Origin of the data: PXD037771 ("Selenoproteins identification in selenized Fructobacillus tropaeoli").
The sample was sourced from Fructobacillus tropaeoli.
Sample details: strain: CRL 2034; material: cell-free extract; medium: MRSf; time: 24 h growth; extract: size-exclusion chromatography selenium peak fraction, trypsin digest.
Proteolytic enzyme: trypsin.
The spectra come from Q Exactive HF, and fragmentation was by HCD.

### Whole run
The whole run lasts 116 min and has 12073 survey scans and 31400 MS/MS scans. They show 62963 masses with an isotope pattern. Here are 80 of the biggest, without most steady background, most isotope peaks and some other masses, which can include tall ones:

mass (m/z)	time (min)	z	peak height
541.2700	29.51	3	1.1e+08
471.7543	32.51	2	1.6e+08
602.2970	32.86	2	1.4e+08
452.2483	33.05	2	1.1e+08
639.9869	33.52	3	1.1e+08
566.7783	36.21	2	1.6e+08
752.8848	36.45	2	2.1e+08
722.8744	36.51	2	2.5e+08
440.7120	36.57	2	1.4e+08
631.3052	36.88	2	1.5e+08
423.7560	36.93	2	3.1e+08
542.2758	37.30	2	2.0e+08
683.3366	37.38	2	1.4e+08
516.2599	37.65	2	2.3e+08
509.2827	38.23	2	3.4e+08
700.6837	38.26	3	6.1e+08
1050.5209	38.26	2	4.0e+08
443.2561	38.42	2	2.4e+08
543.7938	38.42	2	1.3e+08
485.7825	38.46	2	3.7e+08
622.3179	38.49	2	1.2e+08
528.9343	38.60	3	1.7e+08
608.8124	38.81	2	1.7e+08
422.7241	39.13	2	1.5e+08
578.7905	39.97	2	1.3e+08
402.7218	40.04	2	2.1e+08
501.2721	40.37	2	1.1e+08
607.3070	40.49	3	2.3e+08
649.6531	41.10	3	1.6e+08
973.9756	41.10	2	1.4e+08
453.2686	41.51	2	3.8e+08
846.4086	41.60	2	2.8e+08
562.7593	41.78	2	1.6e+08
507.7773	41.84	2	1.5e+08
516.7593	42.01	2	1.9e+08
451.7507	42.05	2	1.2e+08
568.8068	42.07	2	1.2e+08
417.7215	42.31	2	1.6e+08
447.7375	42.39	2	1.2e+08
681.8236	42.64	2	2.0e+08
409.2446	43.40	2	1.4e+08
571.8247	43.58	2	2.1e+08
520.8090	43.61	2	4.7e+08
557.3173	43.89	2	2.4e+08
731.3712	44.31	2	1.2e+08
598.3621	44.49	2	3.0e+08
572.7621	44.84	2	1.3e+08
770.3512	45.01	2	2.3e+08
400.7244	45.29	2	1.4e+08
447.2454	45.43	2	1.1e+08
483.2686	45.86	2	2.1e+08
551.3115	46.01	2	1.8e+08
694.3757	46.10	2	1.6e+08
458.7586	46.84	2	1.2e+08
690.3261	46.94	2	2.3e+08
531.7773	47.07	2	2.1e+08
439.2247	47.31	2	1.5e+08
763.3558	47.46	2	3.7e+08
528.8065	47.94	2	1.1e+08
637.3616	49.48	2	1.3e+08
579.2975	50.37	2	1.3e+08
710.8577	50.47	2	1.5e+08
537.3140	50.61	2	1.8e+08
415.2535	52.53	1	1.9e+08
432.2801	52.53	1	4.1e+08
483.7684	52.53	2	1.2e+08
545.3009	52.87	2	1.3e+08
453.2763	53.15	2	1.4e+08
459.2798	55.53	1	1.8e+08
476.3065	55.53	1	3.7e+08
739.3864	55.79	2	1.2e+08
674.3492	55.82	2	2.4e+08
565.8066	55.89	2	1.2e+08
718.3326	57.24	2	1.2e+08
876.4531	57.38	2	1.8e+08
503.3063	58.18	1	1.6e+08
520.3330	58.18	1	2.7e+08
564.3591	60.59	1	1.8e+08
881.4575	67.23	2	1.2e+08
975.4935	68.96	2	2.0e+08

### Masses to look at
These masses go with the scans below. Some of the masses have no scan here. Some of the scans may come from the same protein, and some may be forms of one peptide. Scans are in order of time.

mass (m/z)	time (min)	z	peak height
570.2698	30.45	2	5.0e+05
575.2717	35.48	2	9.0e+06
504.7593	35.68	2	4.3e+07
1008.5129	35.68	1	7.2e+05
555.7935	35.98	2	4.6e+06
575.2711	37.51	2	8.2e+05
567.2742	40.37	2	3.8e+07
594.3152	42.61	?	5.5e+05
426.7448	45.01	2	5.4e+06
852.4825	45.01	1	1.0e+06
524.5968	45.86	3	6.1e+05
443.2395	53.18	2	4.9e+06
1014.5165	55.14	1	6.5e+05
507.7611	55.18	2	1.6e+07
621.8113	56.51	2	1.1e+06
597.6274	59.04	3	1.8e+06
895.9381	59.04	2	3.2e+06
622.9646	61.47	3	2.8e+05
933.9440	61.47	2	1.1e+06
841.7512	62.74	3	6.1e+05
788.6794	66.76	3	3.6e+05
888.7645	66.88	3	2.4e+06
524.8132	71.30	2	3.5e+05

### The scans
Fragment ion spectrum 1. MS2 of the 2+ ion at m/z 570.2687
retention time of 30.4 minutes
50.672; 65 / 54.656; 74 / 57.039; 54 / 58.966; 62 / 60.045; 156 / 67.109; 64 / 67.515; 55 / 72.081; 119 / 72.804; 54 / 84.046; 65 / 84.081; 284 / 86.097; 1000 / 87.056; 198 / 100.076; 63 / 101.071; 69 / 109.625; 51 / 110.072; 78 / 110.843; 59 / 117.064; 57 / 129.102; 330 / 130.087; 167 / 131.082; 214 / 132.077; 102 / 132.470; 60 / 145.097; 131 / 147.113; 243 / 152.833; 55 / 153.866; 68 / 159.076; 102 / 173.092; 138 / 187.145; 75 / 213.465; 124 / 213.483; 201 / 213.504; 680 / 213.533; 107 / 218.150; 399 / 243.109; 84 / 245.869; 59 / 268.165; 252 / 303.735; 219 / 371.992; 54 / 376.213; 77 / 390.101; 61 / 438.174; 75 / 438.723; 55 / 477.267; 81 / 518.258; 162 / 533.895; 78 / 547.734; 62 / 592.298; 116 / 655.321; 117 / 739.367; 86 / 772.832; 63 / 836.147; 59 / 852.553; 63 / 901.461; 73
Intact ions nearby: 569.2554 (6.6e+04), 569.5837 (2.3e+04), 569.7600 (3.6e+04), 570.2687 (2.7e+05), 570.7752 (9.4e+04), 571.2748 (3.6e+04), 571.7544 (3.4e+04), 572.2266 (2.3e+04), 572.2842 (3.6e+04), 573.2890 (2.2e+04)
Call: SANQFDTGTAK (99%)
Peak assignments: a1 = 60.045, immonium Q-NH3 = 84.046, immonium K-NH3 = 84.081, immonium N = 87.056, immonium Q = 101.071, y1-H2O = 129.102, y1-NH3 = 130.087, a2 = 131.082, y1 = 147.113, b2 = 159.076, y2 = 218.150, y5 = 477.267, y6 = 592.298, y7 = 739.367

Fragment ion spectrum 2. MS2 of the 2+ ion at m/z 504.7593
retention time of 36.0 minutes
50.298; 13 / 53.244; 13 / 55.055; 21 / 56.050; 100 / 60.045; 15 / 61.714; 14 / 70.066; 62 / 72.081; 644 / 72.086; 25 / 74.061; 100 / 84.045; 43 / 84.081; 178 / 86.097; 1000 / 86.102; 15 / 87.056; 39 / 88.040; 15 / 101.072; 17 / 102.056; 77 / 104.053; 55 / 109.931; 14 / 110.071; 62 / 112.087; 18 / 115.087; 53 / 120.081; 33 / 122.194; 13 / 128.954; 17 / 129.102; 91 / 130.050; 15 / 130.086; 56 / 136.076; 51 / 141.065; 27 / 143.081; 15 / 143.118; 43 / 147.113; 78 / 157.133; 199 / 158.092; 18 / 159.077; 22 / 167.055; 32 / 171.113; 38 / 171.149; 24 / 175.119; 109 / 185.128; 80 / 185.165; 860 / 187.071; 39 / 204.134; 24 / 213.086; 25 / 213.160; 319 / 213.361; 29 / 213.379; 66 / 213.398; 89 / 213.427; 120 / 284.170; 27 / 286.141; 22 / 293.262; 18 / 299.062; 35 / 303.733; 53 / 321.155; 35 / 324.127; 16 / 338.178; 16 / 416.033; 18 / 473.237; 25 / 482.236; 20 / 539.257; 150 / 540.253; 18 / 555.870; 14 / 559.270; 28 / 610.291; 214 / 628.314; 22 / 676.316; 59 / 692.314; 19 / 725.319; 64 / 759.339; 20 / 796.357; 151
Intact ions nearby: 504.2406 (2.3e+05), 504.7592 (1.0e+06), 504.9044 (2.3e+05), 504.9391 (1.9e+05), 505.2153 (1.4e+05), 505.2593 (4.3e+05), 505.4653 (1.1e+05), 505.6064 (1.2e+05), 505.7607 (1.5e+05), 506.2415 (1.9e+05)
Call: LVADAGGSYR (99%)
Peak assignments: immonium S = 60.045, immonium V = 72.081, immonium L/I = 86.097, immonium D = 88.040, immonium R-NH3 = 112.087, immonium Y = 136.076, int(VA-CO) = 143.118, y1-NH3 = 158.092, int(AD-CO) = 159.077, int(VA) = 171.113, y1 = 175.119, a2 = 185.165, int(AD) = 187.071, b2 = 213.160, int(VAD) = 286.141, y2-NH3 = 321.155, y2 = 338.178, y4 = 482.236, y5 = 539.257, y6 = 610.291, y7 = 725.319, y8 = 796.357

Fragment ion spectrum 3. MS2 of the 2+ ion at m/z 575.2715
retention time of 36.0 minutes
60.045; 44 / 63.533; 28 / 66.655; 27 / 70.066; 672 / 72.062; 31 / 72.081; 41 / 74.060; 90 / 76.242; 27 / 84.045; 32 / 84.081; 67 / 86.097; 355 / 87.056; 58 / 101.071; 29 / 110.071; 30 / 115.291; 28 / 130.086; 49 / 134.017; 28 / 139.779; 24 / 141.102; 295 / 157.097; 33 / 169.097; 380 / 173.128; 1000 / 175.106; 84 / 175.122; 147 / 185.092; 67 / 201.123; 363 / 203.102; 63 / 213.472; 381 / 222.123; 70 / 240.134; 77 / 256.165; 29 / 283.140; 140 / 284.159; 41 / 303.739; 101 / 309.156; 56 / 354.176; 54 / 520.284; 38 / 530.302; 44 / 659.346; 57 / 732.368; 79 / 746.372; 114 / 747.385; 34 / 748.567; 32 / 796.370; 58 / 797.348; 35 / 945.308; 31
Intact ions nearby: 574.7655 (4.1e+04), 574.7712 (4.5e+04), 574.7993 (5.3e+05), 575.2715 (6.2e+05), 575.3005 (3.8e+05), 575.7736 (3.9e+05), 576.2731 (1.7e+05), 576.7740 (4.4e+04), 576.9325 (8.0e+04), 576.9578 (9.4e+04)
Call: APANPDM(+15.99)VYR (90%)
Peak assignments: immonium P = 70.066, immonium V = 72.081, immonium N = 87.056, a2 = 141.102, b2 = 169.097, y1 = 175.122, b3-H2O = 222.123, b3 = 240.134, int(PAN) = 283.140, b4 = 354.176, y4-CH4SO = 520.284, y6-CH4SO = 732.368, y6 = 796.370

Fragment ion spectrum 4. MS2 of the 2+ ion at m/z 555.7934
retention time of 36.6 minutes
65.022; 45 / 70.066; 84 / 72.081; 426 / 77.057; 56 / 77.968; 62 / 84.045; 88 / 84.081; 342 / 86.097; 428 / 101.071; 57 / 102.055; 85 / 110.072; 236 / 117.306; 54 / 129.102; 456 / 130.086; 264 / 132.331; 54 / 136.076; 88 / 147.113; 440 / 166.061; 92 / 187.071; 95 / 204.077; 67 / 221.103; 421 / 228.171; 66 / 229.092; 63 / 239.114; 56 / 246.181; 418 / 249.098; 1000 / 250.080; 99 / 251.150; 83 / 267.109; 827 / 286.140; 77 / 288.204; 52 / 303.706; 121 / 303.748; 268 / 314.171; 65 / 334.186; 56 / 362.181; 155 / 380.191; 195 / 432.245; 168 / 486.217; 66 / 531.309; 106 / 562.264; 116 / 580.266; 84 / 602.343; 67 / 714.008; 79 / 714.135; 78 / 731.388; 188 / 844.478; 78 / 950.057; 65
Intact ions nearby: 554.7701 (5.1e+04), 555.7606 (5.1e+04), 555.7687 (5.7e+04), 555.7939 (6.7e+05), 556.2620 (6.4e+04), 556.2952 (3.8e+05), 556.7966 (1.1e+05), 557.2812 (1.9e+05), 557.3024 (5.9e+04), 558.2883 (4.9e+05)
Call: EHIEAVGEVK (99%)
Peak assignments: immonium V = 72.081, immonium E-H2O = 84.045, immonium K-NH3 = 84.081, immonium L/I = 86.097, a1 = 102.055, immonium H = 110.072, y1-H2O = 129.102, y1-NH3 = 130.086, y1 = 147.113, int(GE) = 187.071, y2-H2O = 228.171, a2 = 239.114, y2 = 246.181, b2-H2O = 249.098, int(HI) = 251.150, b2 = 267.109, int(VGE) = 286.140, int(IEA) = 314.171, b3-H2O = 362.181, b3 = 380.191, y4 = 432.245, y5 = 531.309, b5-H2O = 562.264, b5 = 580.266, y6 = 602.343, y7 = 731.388, y8 = 844.478

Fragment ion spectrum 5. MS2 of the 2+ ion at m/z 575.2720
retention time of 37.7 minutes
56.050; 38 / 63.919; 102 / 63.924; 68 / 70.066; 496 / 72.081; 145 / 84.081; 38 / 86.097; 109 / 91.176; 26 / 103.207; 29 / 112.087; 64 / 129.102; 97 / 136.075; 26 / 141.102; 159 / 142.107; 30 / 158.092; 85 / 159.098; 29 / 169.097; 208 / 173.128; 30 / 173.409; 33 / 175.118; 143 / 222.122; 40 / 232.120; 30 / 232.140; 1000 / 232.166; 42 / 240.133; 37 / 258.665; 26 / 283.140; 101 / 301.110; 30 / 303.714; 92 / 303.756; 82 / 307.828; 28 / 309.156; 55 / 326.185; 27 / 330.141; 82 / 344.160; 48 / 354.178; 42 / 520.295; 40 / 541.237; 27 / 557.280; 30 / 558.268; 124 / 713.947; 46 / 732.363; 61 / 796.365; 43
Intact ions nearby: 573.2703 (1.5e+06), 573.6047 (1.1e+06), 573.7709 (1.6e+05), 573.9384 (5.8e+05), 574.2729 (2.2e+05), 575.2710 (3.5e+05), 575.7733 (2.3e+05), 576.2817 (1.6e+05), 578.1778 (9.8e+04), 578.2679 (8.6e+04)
Same precursor as scan 3, but 2 min later. The peaks in common include scan 3's b2, b3, b4, y1 and y6.
Call: APANPDM(+15.99)VYR (90%)
Peak assignments: immonium P = 70.066, immonium V = 72.081, immonium R-NH3 = 112.087, immonium Y = 136.075, a2 = 141.102, y1-NH3 = 158.092, b2 = 169.097, y1 = 175.118, b3-H2O = 222.122, b3 = 240.133, int(PAN) = 283.140, b4 = 354.178, y6-CH4SO = 732.363, y6 = 796.365

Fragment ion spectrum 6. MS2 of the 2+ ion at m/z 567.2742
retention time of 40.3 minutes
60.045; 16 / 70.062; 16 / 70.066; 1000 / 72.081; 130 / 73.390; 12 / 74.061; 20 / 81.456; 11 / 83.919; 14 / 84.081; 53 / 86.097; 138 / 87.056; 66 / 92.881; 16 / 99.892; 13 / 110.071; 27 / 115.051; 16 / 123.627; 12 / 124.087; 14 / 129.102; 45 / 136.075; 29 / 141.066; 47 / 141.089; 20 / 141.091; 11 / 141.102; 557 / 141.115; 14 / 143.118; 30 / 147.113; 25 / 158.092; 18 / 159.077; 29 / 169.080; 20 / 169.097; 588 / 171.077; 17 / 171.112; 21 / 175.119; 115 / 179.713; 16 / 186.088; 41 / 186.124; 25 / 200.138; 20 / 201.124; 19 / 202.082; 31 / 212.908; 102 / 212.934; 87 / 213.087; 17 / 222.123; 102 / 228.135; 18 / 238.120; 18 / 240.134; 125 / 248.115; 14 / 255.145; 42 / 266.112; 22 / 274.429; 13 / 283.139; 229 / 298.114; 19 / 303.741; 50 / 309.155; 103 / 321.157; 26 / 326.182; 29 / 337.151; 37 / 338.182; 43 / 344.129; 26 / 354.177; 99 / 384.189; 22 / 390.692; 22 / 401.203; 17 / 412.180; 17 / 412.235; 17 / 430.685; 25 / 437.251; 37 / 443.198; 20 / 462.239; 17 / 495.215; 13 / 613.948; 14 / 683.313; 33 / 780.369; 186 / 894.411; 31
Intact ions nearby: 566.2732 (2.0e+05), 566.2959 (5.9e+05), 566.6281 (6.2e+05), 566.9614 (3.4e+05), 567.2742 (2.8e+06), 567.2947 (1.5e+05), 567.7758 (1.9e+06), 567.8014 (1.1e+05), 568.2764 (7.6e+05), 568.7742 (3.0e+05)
Compared with scan 3, the neutral mass is about 15.99 Da lighter. Shared peaks include that scan's b2, b3, b4 and y1. Moved by the same mass: that scan's y6 to 780.369.
Call: APANPDMVYR (99%)
Peak assignments: immonium P = 70.066, immonium V = 72.081, immonium N = 87.056, immonium Y = 136.075, a2 = 141.102, y1-NH3 = 158.092, b2 = 169.097, y1 = 175.119, int(AN) = 186.088, int(PD) = 213.087, b3-H2O = 222.123, b3 = 240.134, int(PAN) = 283.139, y2-NH3 = 321.157, a4 = 326.182, b4-NH3 = 337.151, y2 = 338.182, int(PDM) = 344.129, b4 = 354.177, y6++ = 390.692, y3 = 437.251, int(PDMV) = 443.198, y5 = 683.313, y6 = 780.369, y7 = 894.411

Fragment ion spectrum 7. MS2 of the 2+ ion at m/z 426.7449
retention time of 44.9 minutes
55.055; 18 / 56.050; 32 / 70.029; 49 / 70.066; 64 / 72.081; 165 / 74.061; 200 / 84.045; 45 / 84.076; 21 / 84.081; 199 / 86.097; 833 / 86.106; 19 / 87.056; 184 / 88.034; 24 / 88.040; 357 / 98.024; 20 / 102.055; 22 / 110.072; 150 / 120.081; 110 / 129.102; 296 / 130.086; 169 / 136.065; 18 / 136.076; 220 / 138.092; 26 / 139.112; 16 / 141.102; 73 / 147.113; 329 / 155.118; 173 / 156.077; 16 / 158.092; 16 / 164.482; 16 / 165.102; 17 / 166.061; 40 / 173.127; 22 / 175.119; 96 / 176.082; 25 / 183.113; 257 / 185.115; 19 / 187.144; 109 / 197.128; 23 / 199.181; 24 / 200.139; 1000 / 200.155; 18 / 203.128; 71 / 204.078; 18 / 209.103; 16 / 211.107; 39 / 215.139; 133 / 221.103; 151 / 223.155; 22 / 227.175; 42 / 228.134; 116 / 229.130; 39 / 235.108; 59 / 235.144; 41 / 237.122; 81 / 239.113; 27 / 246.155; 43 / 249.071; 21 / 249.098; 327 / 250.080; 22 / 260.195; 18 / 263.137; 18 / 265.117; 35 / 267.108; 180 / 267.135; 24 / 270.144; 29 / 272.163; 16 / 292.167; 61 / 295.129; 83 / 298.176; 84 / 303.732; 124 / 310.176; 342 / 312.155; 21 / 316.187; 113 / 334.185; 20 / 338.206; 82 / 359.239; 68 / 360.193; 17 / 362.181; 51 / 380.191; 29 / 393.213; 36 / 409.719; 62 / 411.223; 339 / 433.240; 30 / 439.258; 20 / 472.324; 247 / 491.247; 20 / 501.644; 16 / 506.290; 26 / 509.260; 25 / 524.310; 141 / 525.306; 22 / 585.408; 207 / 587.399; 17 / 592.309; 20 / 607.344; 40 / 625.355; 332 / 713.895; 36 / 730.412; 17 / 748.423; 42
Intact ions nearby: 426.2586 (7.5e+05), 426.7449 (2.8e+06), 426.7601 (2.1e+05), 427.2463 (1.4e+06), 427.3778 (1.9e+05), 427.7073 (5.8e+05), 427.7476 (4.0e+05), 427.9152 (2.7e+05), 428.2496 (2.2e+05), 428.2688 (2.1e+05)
Call: NLTLTYK (99%)
Peak assignments: immonium T = 74.061, immonium K-NH3 = 84.081, immonium L/I = 86.097, a1 = 87.056, y1-H2O = 129.102, y1-NH3 = 130.086, immonium Y = 136.076, y1 = 147.113, int(LT-CO) = 187.144, int(LT-H2O) = 197.128, a2 = 200.139, b2-NH3 = 211.107, int(LT) = 215.139, b2 = 228.134, int(TY-CO) = 237.122, int(TY) = 265.117, y2-H2O = 292.167, int(TLT-H2O) = 298.176, y2 = 310.176, b3-NH3 = 312.155, int(TLT) = 316.187, y3-H2O = 393.213, y3 = 411.223, y4 = 524.310, b5-H2O = 525.306, y5-H2O = 607.344, y5 = 625.355
Further peaks fit a co-eluting peptide: EHILLAR/2 at m/z 426.26, with y1 = 175.119, y2 = 246.155, b2 = 267.108, y3 = 359.239, b3 = 380.191, y4 = 472.324, y5 = 585.408

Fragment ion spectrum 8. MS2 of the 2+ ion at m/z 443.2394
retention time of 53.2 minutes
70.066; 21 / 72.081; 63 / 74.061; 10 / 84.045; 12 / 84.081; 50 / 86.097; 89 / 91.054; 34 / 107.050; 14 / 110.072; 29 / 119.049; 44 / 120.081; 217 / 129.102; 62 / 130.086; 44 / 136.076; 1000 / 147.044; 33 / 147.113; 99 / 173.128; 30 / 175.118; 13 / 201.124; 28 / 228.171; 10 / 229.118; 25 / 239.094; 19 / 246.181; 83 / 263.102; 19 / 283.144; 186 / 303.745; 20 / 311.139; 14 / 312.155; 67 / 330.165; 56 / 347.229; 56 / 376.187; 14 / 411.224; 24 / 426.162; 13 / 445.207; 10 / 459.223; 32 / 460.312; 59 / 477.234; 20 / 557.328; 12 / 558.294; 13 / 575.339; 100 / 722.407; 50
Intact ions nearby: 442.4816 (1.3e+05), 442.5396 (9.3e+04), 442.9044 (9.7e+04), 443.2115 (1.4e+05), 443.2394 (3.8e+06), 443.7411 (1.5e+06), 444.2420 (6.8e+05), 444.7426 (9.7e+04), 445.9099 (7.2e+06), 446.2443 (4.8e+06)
Call: YFDLTVK (99%)
Peak assignments: immonium V = 72.081, immonium T = 74.061, immonium K-NH3 = 84.081, immonium L/I = 86.097, immonium F = 120.081, y1-H2O = 129.102, y1-NH3 = 130.086, immonium Y = 136.076, y1 = 147.113, int(TV-CO) = 173.128, int(TV) = 201.124, y2-H2O = 228.171, int(DL) = 229.118, y2 = 246.181, int(FD) = 263.102, a2 = 283.144, b2 = 311.139, int(DLT-H2O) = 312.155, int(DLT) = 330.165, y3 = 347.229, int(FDL) = 376.187, b3 = 426.162, y4 = 460.312, int(FDLT) = 477.234, y5-H2O = 557.328, y5 = 575.339, y6 = 722.407

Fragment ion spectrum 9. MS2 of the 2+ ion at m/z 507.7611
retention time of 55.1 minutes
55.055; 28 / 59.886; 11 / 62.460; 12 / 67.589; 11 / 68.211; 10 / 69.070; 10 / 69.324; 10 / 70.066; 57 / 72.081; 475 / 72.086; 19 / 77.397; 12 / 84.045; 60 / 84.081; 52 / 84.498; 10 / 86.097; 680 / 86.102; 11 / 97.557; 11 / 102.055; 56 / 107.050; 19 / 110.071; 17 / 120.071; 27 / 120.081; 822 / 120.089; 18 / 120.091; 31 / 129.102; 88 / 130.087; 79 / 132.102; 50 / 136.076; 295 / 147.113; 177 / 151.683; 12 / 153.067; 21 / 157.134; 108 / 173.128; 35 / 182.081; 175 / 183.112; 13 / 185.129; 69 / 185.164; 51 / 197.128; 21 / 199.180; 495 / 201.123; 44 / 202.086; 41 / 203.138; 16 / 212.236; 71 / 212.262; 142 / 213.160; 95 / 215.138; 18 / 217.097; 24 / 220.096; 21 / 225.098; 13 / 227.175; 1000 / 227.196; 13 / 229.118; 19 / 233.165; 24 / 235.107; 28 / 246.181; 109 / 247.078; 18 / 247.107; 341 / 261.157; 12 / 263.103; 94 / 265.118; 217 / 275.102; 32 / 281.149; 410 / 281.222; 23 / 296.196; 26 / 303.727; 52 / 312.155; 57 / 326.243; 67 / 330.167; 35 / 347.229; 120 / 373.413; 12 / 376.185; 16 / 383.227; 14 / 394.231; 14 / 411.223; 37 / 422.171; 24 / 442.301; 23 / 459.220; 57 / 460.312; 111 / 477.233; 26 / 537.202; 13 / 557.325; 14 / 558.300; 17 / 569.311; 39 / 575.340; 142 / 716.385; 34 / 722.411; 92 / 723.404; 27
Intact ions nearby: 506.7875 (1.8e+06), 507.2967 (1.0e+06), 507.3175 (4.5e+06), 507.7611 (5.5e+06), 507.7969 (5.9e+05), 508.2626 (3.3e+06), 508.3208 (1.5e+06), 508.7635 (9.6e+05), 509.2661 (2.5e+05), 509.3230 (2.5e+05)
Compared with scan 8, the neutral mass is about 129.04 Da heavier. Recurring here: that scan's y1, y2, y3, y4, y5 and y6.
Call: EYFDLTVK (99%)
Peak assignments: immonium V = 72.081, immonium E-H2O = 84.045, immonium K-NH3 = 84.081, immonium L/I = 86.097, a1 = 102.055, immonium F = 120.081, y1-H2O = 129.102, y1-NH3 = 130.087, immonium Y = 136.076, y1 = 147.113, int(TV-CO) = 173.128, int(TV-H2O) = 183.112, int(LT-H2O) = 197.128, int(TV) = 201.123, int(LT) = 215.138, int(DL) = 229.118, int(FD-CO) = 235.107, y2 = 246.181, int(FD) = 263.103, a2 = 265.118, b2-H2O = 275.102, int(DLT-H2O) = 312.155, int(DLT) = 330.167, y3 = 347.229, int(FDL) = 376.185, b3-H2O = 422.171, y4-H2O = 442.301, y4 = 460.312, int(FDLT) = 477.233, b4-H2O = 537.202, y5-H2O = 557.325, y5 = 575.340, y6 = 722.411

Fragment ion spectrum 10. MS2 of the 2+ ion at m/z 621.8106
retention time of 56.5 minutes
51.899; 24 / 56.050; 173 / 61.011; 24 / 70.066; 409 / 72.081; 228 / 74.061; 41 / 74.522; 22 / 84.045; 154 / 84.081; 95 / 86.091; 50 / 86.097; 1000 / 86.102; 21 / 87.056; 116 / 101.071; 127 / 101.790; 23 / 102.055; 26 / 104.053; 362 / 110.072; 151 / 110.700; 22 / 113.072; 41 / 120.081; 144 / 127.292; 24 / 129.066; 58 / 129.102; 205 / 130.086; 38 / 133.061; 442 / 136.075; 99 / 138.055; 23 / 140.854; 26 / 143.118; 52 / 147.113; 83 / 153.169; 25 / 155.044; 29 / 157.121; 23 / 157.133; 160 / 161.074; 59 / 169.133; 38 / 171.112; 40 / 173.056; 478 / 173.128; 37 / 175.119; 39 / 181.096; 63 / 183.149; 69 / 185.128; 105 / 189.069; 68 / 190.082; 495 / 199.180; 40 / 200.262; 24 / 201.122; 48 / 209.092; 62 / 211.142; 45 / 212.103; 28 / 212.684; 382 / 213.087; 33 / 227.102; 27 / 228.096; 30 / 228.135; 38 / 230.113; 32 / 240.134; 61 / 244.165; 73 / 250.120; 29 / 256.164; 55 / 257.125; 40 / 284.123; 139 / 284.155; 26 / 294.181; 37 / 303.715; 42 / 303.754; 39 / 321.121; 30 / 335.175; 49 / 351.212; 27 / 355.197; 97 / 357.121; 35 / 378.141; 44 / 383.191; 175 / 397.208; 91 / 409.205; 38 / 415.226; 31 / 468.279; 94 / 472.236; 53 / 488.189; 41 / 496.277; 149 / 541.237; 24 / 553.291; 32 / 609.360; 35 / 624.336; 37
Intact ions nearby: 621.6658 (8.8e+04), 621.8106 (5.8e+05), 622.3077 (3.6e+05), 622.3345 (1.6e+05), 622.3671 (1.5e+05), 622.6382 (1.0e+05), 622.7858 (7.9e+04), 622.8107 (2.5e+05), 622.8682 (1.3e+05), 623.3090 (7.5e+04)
Call: IPDAVLGAQGMGN (99%)
Peak assignments: immonium P = 70.066, immonium V = 72.081, immonium Q-NH3 = 84.045, immonium L/I = 86.097, immonium N = 87.056, immonium Q = 101.071, immonium M = 104.053, int(GA) = 129.066, y1 = 133.061, int(AV-CO) = 143.118, int(GM-CO) = 161.074, int(AV) = 171.112, y2-NH3 = 173.056, a2 = 183.149, int(GM) = 189.069, y2 = 190.082, b2 = 211.142, int(PD) = 213.087, int(GAQ) = 257.125, int(PDA) = 284.123, y3 = 321.121, y4 = 378.141, int(PDAV) = 383.191, b4 = 397.208, a5 = 468.279, b5 = 496.277, b6 = 609.360

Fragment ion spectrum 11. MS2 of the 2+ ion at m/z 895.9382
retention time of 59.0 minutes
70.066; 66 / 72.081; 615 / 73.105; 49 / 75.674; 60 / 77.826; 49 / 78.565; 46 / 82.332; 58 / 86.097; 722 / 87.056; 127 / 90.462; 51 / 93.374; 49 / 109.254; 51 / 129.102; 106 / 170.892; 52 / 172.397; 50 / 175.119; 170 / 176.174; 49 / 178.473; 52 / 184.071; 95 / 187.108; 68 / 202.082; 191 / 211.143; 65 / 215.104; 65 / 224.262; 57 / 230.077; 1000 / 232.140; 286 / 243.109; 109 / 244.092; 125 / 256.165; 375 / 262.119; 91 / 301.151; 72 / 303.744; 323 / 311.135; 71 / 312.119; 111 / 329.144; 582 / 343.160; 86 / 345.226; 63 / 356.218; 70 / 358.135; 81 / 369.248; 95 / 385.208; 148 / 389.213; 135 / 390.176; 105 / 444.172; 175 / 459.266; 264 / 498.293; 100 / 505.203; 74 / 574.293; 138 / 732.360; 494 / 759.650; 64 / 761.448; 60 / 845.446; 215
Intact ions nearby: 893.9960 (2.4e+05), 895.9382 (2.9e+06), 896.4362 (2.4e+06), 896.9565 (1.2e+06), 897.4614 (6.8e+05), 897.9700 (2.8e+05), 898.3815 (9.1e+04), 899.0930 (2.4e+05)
Call: NDVDQNFILGTDNLGR (99%)
Peak assignments: immonium V = 72.081, immonium L/I = 86.097, a1 = 87.056, y1 = 175.119, int(DV-CO) = 187.108, a2 = 202.082, int(DV) = 215.104, b2 = 230.077, y2 = 232.140, int(QN) = 243.109, int(DQ) = 244.092, int(NF) = 262.119, a3 = 301.151, b3-H2O = 311.135, b3-NH3 = 312.119, b3 = 329.144, int(VDQ) = 343.160, y3 = 345.226, int(DQN) = 358.135, int(QNF) = 390.176, b4 = 444.172, y4 = 459.266, int(DQNF) = 505.203, y5 = 574.293, y7 = 732.360, y8 = 845.446

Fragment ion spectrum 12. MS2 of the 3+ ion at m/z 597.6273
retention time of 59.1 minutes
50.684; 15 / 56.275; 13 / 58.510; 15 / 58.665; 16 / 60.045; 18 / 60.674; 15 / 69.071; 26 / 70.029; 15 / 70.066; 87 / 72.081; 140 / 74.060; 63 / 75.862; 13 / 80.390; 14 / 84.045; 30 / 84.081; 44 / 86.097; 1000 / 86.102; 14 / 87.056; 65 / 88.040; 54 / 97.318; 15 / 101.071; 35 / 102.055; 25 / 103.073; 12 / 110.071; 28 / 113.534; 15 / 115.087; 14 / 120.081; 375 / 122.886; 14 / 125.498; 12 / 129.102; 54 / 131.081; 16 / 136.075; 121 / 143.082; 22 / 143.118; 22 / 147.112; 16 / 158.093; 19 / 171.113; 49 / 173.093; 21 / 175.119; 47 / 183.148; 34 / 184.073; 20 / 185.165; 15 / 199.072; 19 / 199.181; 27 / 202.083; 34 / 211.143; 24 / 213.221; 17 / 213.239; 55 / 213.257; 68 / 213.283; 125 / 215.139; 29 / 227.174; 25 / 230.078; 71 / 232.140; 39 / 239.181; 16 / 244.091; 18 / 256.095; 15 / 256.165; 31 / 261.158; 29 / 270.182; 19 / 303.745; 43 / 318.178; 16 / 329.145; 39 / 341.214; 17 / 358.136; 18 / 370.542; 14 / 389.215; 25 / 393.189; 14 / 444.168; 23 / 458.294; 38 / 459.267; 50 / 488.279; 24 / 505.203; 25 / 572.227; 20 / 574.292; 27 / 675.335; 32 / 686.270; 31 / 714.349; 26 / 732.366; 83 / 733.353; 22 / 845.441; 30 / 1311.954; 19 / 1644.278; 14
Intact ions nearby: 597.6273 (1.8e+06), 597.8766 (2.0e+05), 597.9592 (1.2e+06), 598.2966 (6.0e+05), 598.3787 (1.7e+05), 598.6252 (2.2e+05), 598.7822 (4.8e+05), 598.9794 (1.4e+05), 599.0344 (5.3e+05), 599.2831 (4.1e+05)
Same neutral mass as scan 11, in a different charge state and at about the same time. The peaks in common include scan 11's b3, b4, y1, y2, y4, y5, y7 and y8.
Call: NDVDQNFILGTDNLGR (99%)
Peak assignments: immonium V = 72.081, immonium T = 74.060, immonium Q-NH3 = 84.045, immonium L/I = 86.097, a1 = 87.056, immonium D = 88.040, immonium Q = 101.071, immonium F = 120.081, int(LG-CO) = 143.118, y1-NH3 = 158.093, int(LG) = 171.113, y1 = 175.119, int(IL-CO) = 199.181, a2 = 202.083, int(IL) = 227.174, b2 = 230.078, y2 = 232.140, int(DQ) = 244.091, int(FI) = 261.158, b3 = 329.145, int(DQN) = 358.136, b4 = 444.168, y4 = 459.267, int(DQNF) = 505.203, b5 = 572.227, y5 = 574.292, y6 = 675.335, b6 = 686.270, y7-H2O = 714.349, y7 = 732.366, y8 = 845.441

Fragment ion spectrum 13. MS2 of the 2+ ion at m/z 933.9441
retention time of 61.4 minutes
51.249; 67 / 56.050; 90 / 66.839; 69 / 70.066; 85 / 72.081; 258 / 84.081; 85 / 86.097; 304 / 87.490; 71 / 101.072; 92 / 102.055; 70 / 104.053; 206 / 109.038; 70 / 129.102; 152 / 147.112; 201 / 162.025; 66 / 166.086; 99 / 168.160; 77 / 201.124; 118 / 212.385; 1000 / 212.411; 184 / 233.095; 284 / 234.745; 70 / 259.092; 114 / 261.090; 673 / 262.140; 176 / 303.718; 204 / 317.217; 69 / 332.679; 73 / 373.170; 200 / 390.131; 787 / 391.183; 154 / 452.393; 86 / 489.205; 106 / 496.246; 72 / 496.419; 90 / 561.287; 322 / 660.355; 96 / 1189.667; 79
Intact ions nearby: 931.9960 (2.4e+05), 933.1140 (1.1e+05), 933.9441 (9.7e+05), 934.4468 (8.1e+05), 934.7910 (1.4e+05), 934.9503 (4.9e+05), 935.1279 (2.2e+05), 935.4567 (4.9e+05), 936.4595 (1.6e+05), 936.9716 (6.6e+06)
Call: MEEVQNEFSLVGIEDK (99%)
Peak assignments: immonium V = 72.081, immonium K-NH3 = 84.081, immonium L/I = 86.097, immonium Q = 101.072, immonium E = 102.055, immonium M = 104.053, y1-H2O = 129.102, y1 = 147.112, int(SL) = 201.124, a2 = 233.095, int(EE) = 259.092, b2 = 261.090, y2 = 262.140, y3-H2O = 373.170, b3 = 390.131, y3 = 391.183, b4 = 489.205, y5 = 561.287, y6 = 660.355

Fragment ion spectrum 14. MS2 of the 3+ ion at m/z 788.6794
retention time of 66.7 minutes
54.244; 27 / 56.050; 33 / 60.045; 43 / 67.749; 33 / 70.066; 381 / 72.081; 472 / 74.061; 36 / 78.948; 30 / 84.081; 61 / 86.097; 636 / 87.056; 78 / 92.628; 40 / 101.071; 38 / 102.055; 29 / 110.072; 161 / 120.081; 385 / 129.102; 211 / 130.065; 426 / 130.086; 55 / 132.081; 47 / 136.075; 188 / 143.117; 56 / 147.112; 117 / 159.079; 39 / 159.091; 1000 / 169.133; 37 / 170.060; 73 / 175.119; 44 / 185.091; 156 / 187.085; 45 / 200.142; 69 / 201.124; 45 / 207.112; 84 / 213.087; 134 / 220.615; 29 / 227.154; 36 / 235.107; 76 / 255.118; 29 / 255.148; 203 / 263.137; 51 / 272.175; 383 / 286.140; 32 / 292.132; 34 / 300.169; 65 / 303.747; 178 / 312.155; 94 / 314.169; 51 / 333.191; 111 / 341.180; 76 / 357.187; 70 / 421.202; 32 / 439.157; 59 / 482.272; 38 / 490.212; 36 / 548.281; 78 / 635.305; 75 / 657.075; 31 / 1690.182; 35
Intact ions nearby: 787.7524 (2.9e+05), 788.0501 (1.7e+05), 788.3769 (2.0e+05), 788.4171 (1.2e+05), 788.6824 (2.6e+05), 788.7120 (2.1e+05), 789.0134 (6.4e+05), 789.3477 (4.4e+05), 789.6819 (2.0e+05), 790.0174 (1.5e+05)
Call: DPVDGHEPNNWSSFFSGSAWK (90%)
Peak assignments: immonium S = 60.045, immonium P = 70.066, immonium V = 72.081, y1++ = 74.061, immonium K-NH3 = 84.081, immonium N = 87.056, immonium E = 102.055, immonium H = 110.072, immonium F = 120.081, y1-H2O = 129.102, y1-NH3 = 130.086, y1 = 147.112, immonium W = 159.091, a2 = 185.091, int(SF-CO) = 207.112, b2 = 213.087, int(SF) = 235.107, b3 = 312.155, y2 = 333.191, int(DGHE) = 439.157, y5 = 548.281

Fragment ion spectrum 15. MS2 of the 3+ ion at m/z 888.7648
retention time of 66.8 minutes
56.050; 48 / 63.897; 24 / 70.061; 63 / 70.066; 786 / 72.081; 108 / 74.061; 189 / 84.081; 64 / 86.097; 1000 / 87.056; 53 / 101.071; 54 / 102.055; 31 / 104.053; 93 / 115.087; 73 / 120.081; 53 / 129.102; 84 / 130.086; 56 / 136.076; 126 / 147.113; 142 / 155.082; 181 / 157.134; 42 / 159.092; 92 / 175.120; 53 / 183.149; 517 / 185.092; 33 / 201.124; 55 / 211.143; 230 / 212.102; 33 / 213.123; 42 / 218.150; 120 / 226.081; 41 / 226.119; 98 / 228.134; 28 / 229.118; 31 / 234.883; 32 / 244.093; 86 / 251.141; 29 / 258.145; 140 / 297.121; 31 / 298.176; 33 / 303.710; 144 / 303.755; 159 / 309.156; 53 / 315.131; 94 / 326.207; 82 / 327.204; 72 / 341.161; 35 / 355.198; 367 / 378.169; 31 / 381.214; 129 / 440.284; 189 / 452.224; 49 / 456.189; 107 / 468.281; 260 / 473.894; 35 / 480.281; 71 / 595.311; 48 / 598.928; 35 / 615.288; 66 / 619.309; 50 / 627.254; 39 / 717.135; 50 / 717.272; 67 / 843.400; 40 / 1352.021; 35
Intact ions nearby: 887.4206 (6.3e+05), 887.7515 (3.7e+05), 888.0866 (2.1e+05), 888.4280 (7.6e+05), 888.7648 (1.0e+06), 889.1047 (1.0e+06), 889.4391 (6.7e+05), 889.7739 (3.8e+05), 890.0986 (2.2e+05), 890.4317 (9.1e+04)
Call: SGLPIPGWDGNMTTPGATESVDVYAK with an M+1 precursor (85%); else something else (15%)
Peak assignments: immonium P = 70.066, immonium V = 72.081, y1++ = 74.061, immonium K-NH3 = 84.081, immonium L/I = 86.097, immonium N = 87.056, immonium E = 102.055, immonium M = 104.053, y1-H2O = 129.102, y1-NH3 = 130.086, immonium Y = 136.076, y1 = 147.113, int(PG) = 155.082, immonium W = 159.092, int(LP-CO) = 183.149, y2-NH3 = 201.124, int(LP) = 211.143, y2 = 218.150, int(PGA) = 226.119, b3 = 258.145, a4 = 327.204, int(PGW) = 341.161, b4 = 355.198, int(DVY) = 378.169, y3 = 381.214, a5 = 440.284, int(PGWD) = 456.189, b5 = 468.281, y4 = 480.281, y5 = 595.311, int(PGWDGN) = 627.254

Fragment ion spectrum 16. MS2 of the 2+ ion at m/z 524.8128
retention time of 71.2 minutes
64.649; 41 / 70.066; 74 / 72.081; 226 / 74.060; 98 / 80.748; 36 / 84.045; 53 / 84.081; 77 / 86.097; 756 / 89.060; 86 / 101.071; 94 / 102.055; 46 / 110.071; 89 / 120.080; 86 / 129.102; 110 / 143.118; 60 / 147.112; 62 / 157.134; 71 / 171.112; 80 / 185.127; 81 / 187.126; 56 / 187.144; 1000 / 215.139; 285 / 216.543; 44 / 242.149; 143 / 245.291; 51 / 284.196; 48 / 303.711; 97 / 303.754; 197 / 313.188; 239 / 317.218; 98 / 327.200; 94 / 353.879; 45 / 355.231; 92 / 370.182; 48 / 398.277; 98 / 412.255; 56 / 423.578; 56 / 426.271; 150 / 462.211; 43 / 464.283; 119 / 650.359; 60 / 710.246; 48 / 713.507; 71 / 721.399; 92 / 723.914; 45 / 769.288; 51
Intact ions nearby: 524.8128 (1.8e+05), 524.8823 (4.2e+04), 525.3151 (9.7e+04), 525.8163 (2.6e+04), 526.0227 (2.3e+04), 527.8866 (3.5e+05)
Call: TLIAWFGLK (99%)
Peak assignments: a1 = 74.060, immonium K-NH3 = 84.081, immonium L/I = 86.097, immonium F = 120.080, y1-H2O = 129.102, int(GL-CO) = 143.118, y1 = 147.112, int(IA-CO) = 157.134, int(GL) = 171.112, int(IA) = 185.127, a2 = 187.144, b2 = 215.139, y3 = 317.218, int(AWFG) = 462.211, y4 = 464.283, y5 = 650.359, y6 = 721.399

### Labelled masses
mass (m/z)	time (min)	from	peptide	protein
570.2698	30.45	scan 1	SANQFDTGTAK	Dipeptide/oligopeptide/nickel ABC transporter permease (A0A3F3H2W5)
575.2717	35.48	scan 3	APANPDM(+15.99)VYR	gntP1
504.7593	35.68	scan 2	LVADAGGSYR	gntP1
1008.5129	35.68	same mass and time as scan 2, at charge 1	LVADAGGSYR	gntP1
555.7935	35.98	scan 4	EHIEAVGEVK	gntP1
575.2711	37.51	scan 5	APANPDM(+15.99)VYR	gntP1
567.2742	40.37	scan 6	APANPDMVYR	gntP1
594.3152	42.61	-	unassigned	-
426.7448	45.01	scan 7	NLTLTYK	Dipeptide/oligopeptide/nickel ABC transporter permease (A0A3F3H2W5)
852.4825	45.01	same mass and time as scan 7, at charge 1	NLTLTYK	Dipeptide/oligopeptide/nickel ABC transporter permease (A0A3F3H2W5)
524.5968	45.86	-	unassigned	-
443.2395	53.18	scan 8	YFDLTVK	gntP1
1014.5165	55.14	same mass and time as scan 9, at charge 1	EYFDLTVK	gntP1
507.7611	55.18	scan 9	EYFDLTVK	gntP1
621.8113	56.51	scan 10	IPDAVLGAQGMGN	gntP1
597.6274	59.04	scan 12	NDVDQNFILGTDNLGR	Dipeptide/oligopeptide/nickel ABC transporter permease (A0A3F3H2W5)
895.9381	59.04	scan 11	NDVDQNFILGTDNLGR	Dipeptide/oligopeptide/nickel ABC transporter permease (A0A3F3H2W5)
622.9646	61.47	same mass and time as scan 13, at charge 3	MEEVQNEFSLVGIEDK	Dipeptide/oligopeptide/nickel ABC transporter permease (A0A3F3H2W5)
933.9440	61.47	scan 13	MEEVQNEFSLVGIEDK	Dipeptide/oligopeptide/nickel ABC transporter permease (A0A3F3H2W5)
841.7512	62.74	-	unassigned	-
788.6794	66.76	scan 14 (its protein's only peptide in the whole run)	DPVDGHEPNNWSSFFSGSAWK	Alpha-glucosidase (A0A3F3GY16) (rests on one peptide)
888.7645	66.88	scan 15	SGLPIPGWDGNMTTPGATESVDVYAK with an M+1 precursor	Dipeptide/oligopeptide/nickel ABC transporter permease (A0A3F3H2W5)
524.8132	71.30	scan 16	TLIAWFGLK	gntP1

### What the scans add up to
- Scans 1, 7, 11, 12, 13 and 15: 5 peptides of Dipeptide/oligopeptide/nickel ABC transporter permease (FTRO_0080160, A0A3F3H2W5). These scans cover residues 1-16, 68-78, 86-127 and 221-227 of its 340 residues.
- Scans 2, 3, 4, 5, 6, 8, 9, 10 and 16: 7 peptides of H+:gluconate symporter (gntP1, A0A3F3H9X4). These scans cover residues 46-58, 76-85, 89-97, 211-220, 259-268 and 424-431 of its 460 residues.